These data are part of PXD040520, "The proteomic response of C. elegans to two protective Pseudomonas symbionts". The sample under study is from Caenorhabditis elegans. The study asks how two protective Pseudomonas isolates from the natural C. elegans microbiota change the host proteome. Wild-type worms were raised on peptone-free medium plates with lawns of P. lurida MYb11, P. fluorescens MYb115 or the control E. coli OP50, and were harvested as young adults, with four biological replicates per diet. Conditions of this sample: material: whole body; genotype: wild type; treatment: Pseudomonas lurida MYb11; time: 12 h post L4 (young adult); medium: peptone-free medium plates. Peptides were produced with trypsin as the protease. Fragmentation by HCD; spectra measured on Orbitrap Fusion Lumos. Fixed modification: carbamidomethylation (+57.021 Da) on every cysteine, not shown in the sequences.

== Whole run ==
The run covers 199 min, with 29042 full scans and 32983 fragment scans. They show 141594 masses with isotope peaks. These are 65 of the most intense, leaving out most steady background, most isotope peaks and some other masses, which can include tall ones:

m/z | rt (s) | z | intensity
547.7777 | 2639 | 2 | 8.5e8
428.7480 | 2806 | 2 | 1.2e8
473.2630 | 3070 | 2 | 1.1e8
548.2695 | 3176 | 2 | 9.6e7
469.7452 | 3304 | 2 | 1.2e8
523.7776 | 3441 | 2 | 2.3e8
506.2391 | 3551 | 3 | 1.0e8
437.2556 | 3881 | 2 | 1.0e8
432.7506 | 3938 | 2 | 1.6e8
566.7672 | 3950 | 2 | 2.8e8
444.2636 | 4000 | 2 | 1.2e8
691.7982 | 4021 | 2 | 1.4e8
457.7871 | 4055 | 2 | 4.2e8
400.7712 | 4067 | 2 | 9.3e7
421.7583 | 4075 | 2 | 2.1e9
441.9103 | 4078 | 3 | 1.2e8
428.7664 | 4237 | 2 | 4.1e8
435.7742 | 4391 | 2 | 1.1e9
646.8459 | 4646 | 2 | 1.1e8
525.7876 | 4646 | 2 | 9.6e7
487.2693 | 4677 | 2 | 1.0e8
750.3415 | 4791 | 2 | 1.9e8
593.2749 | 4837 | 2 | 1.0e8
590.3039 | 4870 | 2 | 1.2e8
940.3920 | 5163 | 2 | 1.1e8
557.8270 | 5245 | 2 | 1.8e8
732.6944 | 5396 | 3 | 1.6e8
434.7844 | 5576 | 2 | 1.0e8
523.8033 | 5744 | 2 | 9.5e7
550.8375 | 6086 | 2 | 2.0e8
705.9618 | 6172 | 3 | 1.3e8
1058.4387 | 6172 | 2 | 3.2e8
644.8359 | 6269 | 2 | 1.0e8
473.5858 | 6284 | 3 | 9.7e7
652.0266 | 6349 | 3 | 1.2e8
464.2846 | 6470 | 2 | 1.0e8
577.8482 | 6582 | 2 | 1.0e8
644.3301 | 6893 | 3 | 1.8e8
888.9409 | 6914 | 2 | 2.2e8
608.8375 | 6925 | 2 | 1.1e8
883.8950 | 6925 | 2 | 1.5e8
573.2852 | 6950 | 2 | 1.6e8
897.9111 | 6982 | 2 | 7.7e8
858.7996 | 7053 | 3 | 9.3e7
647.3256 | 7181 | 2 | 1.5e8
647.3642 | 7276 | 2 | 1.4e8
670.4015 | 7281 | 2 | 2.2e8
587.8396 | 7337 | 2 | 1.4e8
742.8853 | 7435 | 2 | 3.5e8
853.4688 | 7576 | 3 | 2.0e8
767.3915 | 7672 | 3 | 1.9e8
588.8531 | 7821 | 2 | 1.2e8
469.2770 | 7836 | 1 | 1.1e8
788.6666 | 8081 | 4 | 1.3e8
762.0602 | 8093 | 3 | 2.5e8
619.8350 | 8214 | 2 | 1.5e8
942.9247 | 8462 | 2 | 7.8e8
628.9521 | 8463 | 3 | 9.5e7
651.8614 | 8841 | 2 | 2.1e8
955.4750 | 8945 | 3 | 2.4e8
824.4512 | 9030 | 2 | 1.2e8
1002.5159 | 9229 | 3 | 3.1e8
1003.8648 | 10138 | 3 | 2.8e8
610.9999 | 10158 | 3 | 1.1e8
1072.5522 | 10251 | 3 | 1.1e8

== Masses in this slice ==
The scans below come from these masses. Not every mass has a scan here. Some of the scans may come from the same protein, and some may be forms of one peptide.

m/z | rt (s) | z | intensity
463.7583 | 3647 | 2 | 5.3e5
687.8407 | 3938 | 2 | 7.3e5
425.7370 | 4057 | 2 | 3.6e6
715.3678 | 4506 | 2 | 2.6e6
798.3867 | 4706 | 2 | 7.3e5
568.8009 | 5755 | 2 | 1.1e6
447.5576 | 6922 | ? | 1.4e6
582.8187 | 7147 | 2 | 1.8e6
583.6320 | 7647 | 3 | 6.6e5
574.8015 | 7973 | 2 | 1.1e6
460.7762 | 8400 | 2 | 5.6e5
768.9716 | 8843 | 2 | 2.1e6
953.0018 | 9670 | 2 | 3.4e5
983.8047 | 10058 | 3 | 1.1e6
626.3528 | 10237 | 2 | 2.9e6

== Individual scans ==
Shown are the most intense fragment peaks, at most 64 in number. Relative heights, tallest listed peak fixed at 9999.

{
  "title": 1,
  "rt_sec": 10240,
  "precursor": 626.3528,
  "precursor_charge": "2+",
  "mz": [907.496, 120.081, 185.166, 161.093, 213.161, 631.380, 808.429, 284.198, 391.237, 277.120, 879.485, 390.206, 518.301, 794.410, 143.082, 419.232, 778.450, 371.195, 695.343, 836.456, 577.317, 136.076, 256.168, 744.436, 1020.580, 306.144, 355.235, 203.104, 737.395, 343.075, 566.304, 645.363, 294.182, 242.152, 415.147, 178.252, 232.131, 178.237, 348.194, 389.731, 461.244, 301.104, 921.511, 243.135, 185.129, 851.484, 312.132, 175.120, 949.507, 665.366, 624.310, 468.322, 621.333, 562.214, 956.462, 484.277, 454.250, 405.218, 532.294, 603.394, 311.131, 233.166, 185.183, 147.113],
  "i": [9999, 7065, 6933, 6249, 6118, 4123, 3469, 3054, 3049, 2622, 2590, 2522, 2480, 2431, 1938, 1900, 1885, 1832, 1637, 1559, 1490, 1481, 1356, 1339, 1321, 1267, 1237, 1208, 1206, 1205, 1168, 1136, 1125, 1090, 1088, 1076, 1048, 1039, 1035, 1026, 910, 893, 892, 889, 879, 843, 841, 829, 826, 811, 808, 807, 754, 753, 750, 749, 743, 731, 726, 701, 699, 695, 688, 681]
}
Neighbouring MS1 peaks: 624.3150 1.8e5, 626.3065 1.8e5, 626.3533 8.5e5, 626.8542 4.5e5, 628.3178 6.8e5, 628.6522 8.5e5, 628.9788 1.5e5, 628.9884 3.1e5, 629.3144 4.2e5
Peptide: VLAAYLFELAAA
Certainty: 99%
From: Peptidase M20 dimerisation domain-containing protein (CELE_Y71H2AM.11, Q9BL46)
Fragment matches: {"y2": 161.093, "y3": 232.131, "y6": 621.333, "b2": 213.161, "b3": 284.198, "b4": 355.235, "b5": 518.301, "b6": 631.380, "b7": 778.450, "b8": 907.496, "b9": 1020.580, "y2-H2O": 143.082, "a2": 185.166, "internal LA": 185.129, "internal EL": 243.135, "internal LAA": 256.168, "internal FE": 277.120, "internal AAY": 306.144, "internal AYL": 348.194, "internal LFE": 390.206, "internal LAAY": 419.232, "internal FELA": 461.244, "F immonium": 120.081, "Y immonium": 136.076}

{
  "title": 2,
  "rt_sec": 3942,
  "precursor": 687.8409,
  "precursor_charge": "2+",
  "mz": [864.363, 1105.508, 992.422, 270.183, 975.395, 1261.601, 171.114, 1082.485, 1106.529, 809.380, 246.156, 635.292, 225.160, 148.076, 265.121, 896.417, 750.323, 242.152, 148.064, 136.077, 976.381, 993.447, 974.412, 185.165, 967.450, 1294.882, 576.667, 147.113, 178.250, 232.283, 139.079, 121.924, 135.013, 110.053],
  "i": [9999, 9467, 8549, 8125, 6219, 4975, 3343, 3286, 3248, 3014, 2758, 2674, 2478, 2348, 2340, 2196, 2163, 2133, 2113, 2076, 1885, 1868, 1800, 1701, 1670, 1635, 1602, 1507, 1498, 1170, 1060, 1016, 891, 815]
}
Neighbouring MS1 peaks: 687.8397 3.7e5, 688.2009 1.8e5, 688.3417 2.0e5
Peptide: IGVLQNDTEEEK
Certainty: 99%
From: glutathione transferase (gst-20, G5EC71)
Fragment matches: {"y1": 147.113, "y5": 635.292, "y6": 750.323, "y7": 864.363, "y8": 992.422, "y9": 1105.508, "y11": 1261.601, "b2": 171.114, "b3": 270.183, "y8-H2O": 974.412, "y8-NH3": 975.395, "internal LQ": 242.152}

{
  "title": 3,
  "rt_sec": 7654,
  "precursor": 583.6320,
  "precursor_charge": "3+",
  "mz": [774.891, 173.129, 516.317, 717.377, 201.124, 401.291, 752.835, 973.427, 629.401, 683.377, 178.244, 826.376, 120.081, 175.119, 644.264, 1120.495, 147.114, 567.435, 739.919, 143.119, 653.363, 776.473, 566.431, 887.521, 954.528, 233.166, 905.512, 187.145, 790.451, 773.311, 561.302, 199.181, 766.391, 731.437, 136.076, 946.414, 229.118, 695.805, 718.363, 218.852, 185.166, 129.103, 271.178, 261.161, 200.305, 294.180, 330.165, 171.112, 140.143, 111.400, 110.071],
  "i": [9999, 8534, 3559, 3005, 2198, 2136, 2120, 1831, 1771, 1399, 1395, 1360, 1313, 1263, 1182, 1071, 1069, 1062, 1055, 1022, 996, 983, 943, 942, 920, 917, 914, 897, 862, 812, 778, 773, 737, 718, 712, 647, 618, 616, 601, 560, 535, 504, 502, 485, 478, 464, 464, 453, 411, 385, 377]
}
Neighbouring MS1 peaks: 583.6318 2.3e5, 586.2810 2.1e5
Peptide: SIDERQDEFIDLLR
Certainty: 99%
From: Peptidase M20 dimerisation domain-containing protein (CELE_Y71H2AM.11, Q9BL46)
Fragment matches: {"y1": 175.119, "y3": 401.291, "y4": 516.317, "y5": 629.401, "y6": 776.473, "y7": 905.512, "y11 2+": 717.377, "y12 2+": 774.891, "b2": 201.124, "b8": 973.427, "b9": 1120.495, "y2-NH3": 271.178, "b7-H2O": 826.376, "a2": 173.129, "internal ID": 229.118, "internal FI-CO": 233.166, "internal FI": 261.161, "F immonium": 120.081}

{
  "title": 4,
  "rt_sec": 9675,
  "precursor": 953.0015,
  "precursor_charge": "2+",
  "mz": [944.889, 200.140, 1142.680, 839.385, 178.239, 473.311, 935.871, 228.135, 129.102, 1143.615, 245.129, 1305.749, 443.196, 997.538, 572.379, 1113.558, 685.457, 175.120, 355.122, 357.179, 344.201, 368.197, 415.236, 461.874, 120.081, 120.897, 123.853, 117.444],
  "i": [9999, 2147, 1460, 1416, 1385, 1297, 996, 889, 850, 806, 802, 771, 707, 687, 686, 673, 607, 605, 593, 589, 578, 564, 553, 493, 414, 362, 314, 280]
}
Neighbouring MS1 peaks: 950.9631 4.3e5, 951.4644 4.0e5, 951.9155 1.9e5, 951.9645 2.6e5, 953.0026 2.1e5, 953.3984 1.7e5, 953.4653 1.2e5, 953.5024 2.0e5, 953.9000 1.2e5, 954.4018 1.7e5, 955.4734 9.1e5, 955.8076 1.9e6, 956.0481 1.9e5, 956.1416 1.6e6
Peptide: NIEQDYGSLEALVNVLK
Certainty: 90%
From: Acyl-CoA dehydrogenase family member 9, mitochondrial (acdh-13, H2KYN3)
Fragment matches: {"y4": 473.311, "y5": 572.379, "y6": 685.457, "y11": 1142.680, "y12": 1305.749, "b2": 228.135, "b3": 357.179, "y1-H2O": 129.102, "a2": 200.140}

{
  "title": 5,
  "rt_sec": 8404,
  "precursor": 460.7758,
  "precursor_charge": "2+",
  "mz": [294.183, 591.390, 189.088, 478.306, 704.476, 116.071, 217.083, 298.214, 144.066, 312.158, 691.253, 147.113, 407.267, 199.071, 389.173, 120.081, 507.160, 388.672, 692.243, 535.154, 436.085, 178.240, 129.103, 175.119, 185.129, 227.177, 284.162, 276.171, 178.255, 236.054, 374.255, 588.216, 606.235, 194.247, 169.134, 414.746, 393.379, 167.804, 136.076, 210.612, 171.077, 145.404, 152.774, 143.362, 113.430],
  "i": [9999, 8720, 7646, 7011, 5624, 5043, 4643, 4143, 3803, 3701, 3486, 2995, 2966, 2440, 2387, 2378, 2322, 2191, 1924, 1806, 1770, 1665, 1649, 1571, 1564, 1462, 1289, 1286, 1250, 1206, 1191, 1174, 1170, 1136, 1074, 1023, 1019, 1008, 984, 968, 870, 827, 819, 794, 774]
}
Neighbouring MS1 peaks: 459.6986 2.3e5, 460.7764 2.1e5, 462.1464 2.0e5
Peptide: DTLLAIFK
Certainty: 99%
From: Piwi domain-containing protein (ppw-1, Q86NJ8)
Fragment matches: {"y1": 147.113, "y2": 294.183, "y3": 407.267, "y4": 478.306, "y5": 591.390, "y6": 704.476, "b2": 217.083, "y1-H2O": 129.103, "y2-H2O": 276.171, "b2-H2O": 199.071, "b3-H2O": 312.158, "a2": 189.088, "internal LA": 185.129, "internal LL": 227.177, "internal LLA": 298.214, "F immonium": 120.081}

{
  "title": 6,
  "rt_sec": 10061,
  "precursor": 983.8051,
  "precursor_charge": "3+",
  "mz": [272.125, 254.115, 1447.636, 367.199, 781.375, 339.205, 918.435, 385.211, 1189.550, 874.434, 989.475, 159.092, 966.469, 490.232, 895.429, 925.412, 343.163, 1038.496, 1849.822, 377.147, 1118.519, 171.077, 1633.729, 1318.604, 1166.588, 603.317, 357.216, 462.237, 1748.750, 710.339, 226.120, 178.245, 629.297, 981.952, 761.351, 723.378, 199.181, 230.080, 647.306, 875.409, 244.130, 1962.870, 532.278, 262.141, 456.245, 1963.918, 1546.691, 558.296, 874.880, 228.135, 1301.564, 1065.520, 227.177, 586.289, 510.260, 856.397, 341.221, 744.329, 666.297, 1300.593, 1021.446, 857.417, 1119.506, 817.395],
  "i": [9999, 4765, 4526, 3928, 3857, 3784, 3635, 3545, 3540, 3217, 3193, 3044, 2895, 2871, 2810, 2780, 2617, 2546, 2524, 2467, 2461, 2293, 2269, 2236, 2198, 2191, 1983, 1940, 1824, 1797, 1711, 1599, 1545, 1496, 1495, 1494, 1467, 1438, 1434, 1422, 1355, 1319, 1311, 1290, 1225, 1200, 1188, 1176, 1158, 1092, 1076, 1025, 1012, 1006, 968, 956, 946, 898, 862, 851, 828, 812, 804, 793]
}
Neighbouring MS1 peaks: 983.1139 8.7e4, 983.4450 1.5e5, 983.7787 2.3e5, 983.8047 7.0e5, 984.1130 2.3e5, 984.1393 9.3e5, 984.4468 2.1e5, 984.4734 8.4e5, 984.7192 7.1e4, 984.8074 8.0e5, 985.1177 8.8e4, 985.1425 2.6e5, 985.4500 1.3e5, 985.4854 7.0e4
Peptide: unknown

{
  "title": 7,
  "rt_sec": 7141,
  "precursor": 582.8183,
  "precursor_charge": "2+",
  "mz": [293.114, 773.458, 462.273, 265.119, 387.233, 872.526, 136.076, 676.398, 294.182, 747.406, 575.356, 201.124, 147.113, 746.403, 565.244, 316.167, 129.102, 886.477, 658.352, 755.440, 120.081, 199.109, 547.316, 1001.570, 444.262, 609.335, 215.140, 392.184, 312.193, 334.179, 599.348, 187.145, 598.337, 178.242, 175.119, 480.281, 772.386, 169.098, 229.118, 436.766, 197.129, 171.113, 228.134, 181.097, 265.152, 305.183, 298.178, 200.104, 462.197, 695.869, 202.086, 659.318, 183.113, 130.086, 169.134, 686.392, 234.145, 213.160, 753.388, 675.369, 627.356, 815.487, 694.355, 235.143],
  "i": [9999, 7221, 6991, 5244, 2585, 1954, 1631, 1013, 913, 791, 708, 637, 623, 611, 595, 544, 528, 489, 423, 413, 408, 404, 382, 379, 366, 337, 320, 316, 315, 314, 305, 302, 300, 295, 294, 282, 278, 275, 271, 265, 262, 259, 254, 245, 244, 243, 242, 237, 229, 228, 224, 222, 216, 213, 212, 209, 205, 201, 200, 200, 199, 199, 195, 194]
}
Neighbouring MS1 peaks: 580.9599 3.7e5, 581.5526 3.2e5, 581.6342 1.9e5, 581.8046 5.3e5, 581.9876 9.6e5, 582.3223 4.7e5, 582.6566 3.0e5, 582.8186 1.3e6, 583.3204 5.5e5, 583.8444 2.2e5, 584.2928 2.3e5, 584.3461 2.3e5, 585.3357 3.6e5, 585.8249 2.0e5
Peptide: YEVPTIPAFK
Certainty: 99%
From: Thioredoxin domain-containing protein (C35B1.5, O45060)
Fragment matches: {"y1": 147.113, "y2": 294.182, "y4": 462.273, "y5": 575.356, "y7": 773.458, "y7 2+": 387.233, "y8": 872.526, "y8 2+": 436.766, "y9": 1001.570, "b2": 293.114, "b3": 392.184, "y1-H2O": 129.102, "y1-NH3": 130.086, "y4-H2O": 444.262, "y7-H2O": 755.440, "a2": 265.119, "internal PA": 169.098, "internal VP-CO": 169.134, "internal PT-CO": 171.113, "internal PT-H2O": 181.097, "internal TI-CO": 187.145, "internal VP": 197.129, "internal PT": 199.109, "internal EV-CO": 201.124, "internal TI": 215.140, "internal EV": 229.118, "internal VPT": 298.178, "internal PTI": 312.193, "internal PAF": 316.167, "internal PTIPA": 480.281, "internal PTIPAF": 627.356, "F immonium": 120.081, "Y immonium": 136.076}
Probably mixed in: LNKETADLLAQLEASK, charge 3, m/z 581.99; its peaks: b2 228.134, y2 234.145, y3 305.183, y6 675.369, y7 746.403, b7 772.386

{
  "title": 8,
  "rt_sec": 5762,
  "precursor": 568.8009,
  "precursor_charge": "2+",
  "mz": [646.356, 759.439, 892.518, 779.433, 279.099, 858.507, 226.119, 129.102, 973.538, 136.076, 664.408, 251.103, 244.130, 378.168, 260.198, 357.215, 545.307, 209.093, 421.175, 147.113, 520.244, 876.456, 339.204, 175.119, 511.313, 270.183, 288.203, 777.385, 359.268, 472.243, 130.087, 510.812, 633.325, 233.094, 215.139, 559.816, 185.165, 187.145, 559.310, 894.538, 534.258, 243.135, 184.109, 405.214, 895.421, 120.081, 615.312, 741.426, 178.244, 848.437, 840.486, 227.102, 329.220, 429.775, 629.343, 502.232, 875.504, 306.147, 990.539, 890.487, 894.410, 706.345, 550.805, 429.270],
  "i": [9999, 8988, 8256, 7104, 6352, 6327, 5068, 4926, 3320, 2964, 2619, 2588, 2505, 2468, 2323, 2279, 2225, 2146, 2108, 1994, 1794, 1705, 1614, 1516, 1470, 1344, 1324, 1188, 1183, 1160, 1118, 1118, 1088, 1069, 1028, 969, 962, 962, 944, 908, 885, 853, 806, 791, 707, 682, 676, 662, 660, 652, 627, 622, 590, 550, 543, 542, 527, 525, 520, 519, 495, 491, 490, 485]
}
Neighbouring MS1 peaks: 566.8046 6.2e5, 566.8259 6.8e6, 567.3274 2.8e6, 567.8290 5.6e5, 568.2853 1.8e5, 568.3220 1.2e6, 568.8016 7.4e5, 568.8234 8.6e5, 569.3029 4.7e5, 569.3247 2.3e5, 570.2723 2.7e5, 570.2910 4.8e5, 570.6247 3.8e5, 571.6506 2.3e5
Peptide: YDVLTQEIR
Certainty: 99%
From: Piwi domain-containing protein (ppw-1, Q86NJ8)
Fragment matches: {"y1": 175.119, "y2": 288.203, "y4": 545.307, "y5": 646.356, "y6": 759.439, "y7": 858.507, "y8": 973.538, "b2": 279.099, "b3": 378.168, "y6-H2O": 741.426, "a2": 251.103, "internal LTQE": 472.243, "Y immonium": 136.076}

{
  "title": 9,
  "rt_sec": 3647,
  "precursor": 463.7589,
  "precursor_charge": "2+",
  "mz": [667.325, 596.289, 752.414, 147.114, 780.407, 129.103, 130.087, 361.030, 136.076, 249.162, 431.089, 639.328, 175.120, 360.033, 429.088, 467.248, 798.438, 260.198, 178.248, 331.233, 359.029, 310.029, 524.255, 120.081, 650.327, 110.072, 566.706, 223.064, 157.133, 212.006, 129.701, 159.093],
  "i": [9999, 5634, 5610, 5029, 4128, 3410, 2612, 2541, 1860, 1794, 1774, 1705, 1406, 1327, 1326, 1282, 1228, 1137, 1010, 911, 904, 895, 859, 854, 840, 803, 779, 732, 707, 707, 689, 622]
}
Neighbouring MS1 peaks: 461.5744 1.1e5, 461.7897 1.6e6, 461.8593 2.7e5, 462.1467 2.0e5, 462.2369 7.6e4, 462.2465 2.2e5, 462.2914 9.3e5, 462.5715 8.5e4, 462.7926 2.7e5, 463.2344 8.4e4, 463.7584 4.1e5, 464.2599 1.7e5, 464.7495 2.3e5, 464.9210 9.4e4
Peptide: RFYEALK
Certainty: 70%
Next best: anything else (30%)
From: Thioredoxin domain-containing protein (C35B1.5, O45060), if the peptide is right
Fragment matches: {"y1": 147.114, "y2": 260.198, "y3": 331.233, "b3": 467.248, "b4": 596.289, "b5": 667.325, "b6": 780.407, "y1-H2O": 129.103, "y1-NH3": 130.087, "a5": 639.328, "a6": 752.414, "F immonium": 120.081, "Y immonium": 136.076}

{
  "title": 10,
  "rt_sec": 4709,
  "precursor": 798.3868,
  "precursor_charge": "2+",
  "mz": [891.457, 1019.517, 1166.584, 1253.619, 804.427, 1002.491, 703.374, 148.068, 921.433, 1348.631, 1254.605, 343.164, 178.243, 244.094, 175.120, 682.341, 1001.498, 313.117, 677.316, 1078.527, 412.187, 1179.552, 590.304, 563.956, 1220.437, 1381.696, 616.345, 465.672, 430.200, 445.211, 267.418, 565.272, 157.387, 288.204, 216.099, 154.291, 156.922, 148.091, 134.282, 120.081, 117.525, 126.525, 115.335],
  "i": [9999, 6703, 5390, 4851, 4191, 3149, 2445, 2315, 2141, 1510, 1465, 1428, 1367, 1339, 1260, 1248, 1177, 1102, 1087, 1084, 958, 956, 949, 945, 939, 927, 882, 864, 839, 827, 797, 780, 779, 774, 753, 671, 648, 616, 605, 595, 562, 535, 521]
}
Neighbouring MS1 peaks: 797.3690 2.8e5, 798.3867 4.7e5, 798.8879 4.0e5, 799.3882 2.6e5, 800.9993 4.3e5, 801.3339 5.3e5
Peptide: VDQSFQSTSNDVIR
Certainty: 99%
From: Piwi domain-containing protein (ppw-1, Q86NJ8)
Fragment matches: {"y1": 175.120, "y2": 288.204, "y5": 616.345, "y6": 703.374, "y7": 804.427, "y8": 891.457, "y9": 1019.517, "y10": 1166.584, "y11": 1253.619, "b3": 343.164, "b4": 430.200, "y9-H2O": 1001.498, "y9-NH3": 1002.491, "y12-H2O 2+": 682.341, "b4-H2O": 412.187, "internal QS": 216.099, "internal DQ": 244.094, "F immonium": 120.081}

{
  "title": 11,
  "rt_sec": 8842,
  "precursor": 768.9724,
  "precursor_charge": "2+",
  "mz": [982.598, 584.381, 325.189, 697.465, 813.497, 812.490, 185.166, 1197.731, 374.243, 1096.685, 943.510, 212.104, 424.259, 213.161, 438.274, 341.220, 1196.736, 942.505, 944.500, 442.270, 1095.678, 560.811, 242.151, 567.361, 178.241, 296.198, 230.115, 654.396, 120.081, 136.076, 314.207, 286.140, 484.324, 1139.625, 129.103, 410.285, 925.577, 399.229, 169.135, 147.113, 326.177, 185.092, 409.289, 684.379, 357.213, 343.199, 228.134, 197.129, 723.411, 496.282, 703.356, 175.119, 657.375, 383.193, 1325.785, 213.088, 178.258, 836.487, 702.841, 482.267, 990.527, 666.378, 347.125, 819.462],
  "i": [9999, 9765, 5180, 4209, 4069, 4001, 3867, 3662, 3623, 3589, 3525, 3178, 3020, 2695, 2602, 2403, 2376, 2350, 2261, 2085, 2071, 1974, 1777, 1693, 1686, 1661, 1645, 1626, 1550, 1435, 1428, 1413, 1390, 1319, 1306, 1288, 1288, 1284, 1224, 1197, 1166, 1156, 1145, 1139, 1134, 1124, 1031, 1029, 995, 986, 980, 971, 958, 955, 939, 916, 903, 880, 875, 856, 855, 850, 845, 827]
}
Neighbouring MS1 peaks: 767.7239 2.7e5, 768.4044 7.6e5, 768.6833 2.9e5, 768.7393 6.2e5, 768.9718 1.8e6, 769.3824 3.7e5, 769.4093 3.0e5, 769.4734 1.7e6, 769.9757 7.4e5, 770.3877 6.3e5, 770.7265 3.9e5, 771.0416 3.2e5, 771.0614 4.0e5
Peptide: VLQTLGIDLPINIK
Certainty: 99%
From: Peptidase M20 dimerisation domain-containing protein (CELE_Y71H2AM.11, Q9BL46)
Fragment matches: {"y1": 147.113, "y3": 374.243, "y5": 584.381, "y6": 697.465, "y7": 812.490, "y8": 925.577, "y9": 982.598, "y10": 1095.678, "y11": 1196.736, "b2": 213.161, "b3": 341.220, "b4": 442.270, "y1-H2O": 129.103, "y3-NH3": 357.213, "b4-H2O": 424.259, "a2": 185.166, "internal QT-H2O": 212.104, "internal IN": 228.134, "internal QT": 230.115, "internal LQ": 242.151, "internal GID": 286.140, "internal PIN": 325.189, "internal LQT": 343.199, "internal LGID": 399.229, "internal LPIN": 438.274, "y7 iso1": 813.497}

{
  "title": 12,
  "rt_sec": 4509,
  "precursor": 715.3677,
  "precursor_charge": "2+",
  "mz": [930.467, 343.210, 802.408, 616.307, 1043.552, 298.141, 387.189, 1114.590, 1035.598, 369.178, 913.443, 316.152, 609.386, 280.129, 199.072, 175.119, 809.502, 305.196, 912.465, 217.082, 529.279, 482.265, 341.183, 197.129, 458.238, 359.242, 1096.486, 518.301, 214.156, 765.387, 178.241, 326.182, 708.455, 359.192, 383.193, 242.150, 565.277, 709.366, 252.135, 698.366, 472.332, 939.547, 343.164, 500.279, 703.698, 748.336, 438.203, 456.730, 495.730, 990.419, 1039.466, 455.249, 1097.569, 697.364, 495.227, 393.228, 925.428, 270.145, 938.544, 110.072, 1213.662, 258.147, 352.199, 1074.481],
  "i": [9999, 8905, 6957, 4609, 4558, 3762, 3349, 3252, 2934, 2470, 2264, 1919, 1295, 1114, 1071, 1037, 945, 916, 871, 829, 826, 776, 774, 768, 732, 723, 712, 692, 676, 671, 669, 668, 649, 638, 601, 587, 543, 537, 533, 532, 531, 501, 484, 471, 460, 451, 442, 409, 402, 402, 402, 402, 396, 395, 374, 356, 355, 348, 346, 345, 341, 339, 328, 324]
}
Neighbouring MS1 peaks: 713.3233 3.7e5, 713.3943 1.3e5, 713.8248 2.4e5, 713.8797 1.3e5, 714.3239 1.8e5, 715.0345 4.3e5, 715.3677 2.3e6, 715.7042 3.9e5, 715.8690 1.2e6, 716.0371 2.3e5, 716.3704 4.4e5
Peptide: ESVAIQSVSADPAR
Certainty: 99%
From: Peptidase M20 dimerisation domain-containing protein (CELE_Y71H2AM.11, Q9BL46)
Fragment matches: {"y1": 175.119, "y3": 343.210, "y4": 458.238, "y5": 529.279, "y6": 616.307, "y8": 802.408, "y9": 930.467, "y10": 1043.552, "y11": 1114.590, "y12": 1213.662, "b2": 217.082, "b3": 316.152, "b4": 387.189, "y3-NH3": 326.182, "y9-H2O": 912.465, "y9-NH3": 913.443, "y9-H2O 2+": 456.730, "y11-NH3": 1097.569, "b2-H2O": 199.072, "b3-H2O": 298.141, "b4-H2O": 369.178, "b5-H2O": 482.265, "a4": 359.192, "internal SVA": 258.147}
Probably mixed in: QIQEHEQNTPETVHLIAR, charge 3, m/z 715.03; its peaks: b2 242.150, y3 359.242, y5 609.386, y6 708.455, y7 809.502, y8 938.544, y9 1035.598

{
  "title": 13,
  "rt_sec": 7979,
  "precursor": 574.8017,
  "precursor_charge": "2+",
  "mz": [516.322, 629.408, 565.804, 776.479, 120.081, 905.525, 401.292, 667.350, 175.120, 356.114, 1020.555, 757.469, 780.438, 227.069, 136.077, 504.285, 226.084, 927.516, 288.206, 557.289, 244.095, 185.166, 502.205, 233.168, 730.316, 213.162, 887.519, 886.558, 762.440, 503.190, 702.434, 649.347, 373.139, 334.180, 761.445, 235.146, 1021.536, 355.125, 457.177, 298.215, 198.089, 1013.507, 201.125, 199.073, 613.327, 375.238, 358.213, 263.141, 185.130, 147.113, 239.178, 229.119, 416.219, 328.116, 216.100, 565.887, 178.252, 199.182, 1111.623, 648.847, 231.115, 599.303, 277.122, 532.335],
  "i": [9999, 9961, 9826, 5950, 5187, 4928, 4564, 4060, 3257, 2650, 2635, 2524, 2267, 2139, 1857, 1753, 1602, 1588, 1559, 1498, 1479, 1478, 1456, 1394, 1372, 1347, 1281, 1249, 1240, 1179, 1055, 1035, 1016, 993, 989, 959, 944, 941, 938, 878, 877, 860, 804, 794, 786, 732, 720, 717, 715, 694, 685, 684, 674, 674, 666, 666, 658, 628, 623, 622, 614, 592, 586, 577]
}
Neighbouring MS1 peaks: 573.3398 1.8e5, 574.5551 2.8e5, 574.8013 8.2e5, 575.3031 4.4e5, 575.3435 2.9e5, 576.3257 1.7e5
Compared with scan 3, the neutral mass is about 600.29 Da lighter. Shared peaks include that scan's y1, y3, y4, y5, y6 and y7. Moved by the same mass: that scan's b8 to 373.139 (b3 here).
Peptide: QDEFIDLLR
Certainty: 99%
From: Peptidase M20 dimerisation domain-containing protein (CELE_Y71H2AM.11, Q9BL46)
Fragment matches: {"y1": 175.120, "y2": 288.206, "y3": 401.292, "y4": 516.322, "y5": 629.408, "y6": 776.479, "y7": 905.525, "y8": 1020.555, "b2": 244.095, "b3": 373.139, "y7-H2O": 887.519, "b2-H2O": 226.084, "b2-NH3": 227.069, "b3-H2O": 355.125, "b3-NH3": 356.114, "b4-H2O": 502.205, "b4-NH3": 503.190, "b6-H2O": 730.316, "a2": 216.100, "precursor-H2O 2+": 565.804, "internal ID-CO": 201.125, "internal ID": 229.119, "internal EF": 277.122, "F immonium": 120.081}

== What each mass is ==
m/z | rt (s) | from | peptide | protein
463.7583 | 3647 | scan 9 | RFYEALK (uncertain) | C35B1.5, if the peptide is right
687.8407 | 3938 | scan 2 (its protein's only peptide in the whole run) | IGVLQNDTEEEK | gst-20 (rests on one peptide)
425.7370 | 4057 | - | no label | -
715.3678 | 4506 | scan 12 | ESVAIQSVSADPAR | Peptidase M20 dimerisation domain-containing protein (Q9BL46)
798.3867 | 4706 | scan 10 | VDQSFQSTSNDVIR | ppw-1
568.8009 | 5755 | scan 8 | YDVLTQEIR | ppw-1
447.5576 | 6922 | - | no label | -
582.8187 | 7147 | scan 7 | YEVPTIPAFK | C35B1.5
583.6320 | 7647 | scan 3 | SIDERQDEFIDLLR | Peptidase M20 dimerisation domain-containing protein (Q9BL46)
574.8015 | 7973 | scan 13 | QDEFIDLLR | Peptidase M20 dimerisation domain-containing protein (Q9BL46)
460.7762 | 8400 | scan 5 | DTLLAIFK | ppw-1
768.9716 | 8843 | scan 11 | VLQTLGIDLPINIK | Peptidase M20 dimerisation domain-containing protein (Q9BL46)
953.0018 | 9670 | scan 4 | NIEQDYGSLEALVNVLK | acdh-13
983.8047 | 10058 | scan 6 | no label | -
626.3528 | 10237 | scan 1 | VLAAYLFELAAA | Peptidase M20 dimerisation domain-containing protein (Q9BL46)

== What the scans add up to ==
- Scans 1, 3, 11, 12 and 13: 5 peptides of Peptidase M20 dimerisation domain-containing protein (CELE_Y71H2AM.11, Q9BL46). These scans cover residues 10-37, 146-159 and 461-472 of its 472 residues.
- Scans 5, 8 and 10: 3 peptides of Piwi domain-containing protein (ppw-1, Q86NJ8). These scans cover residues 161-174, 571-579 and 675-682 of its 887 residues.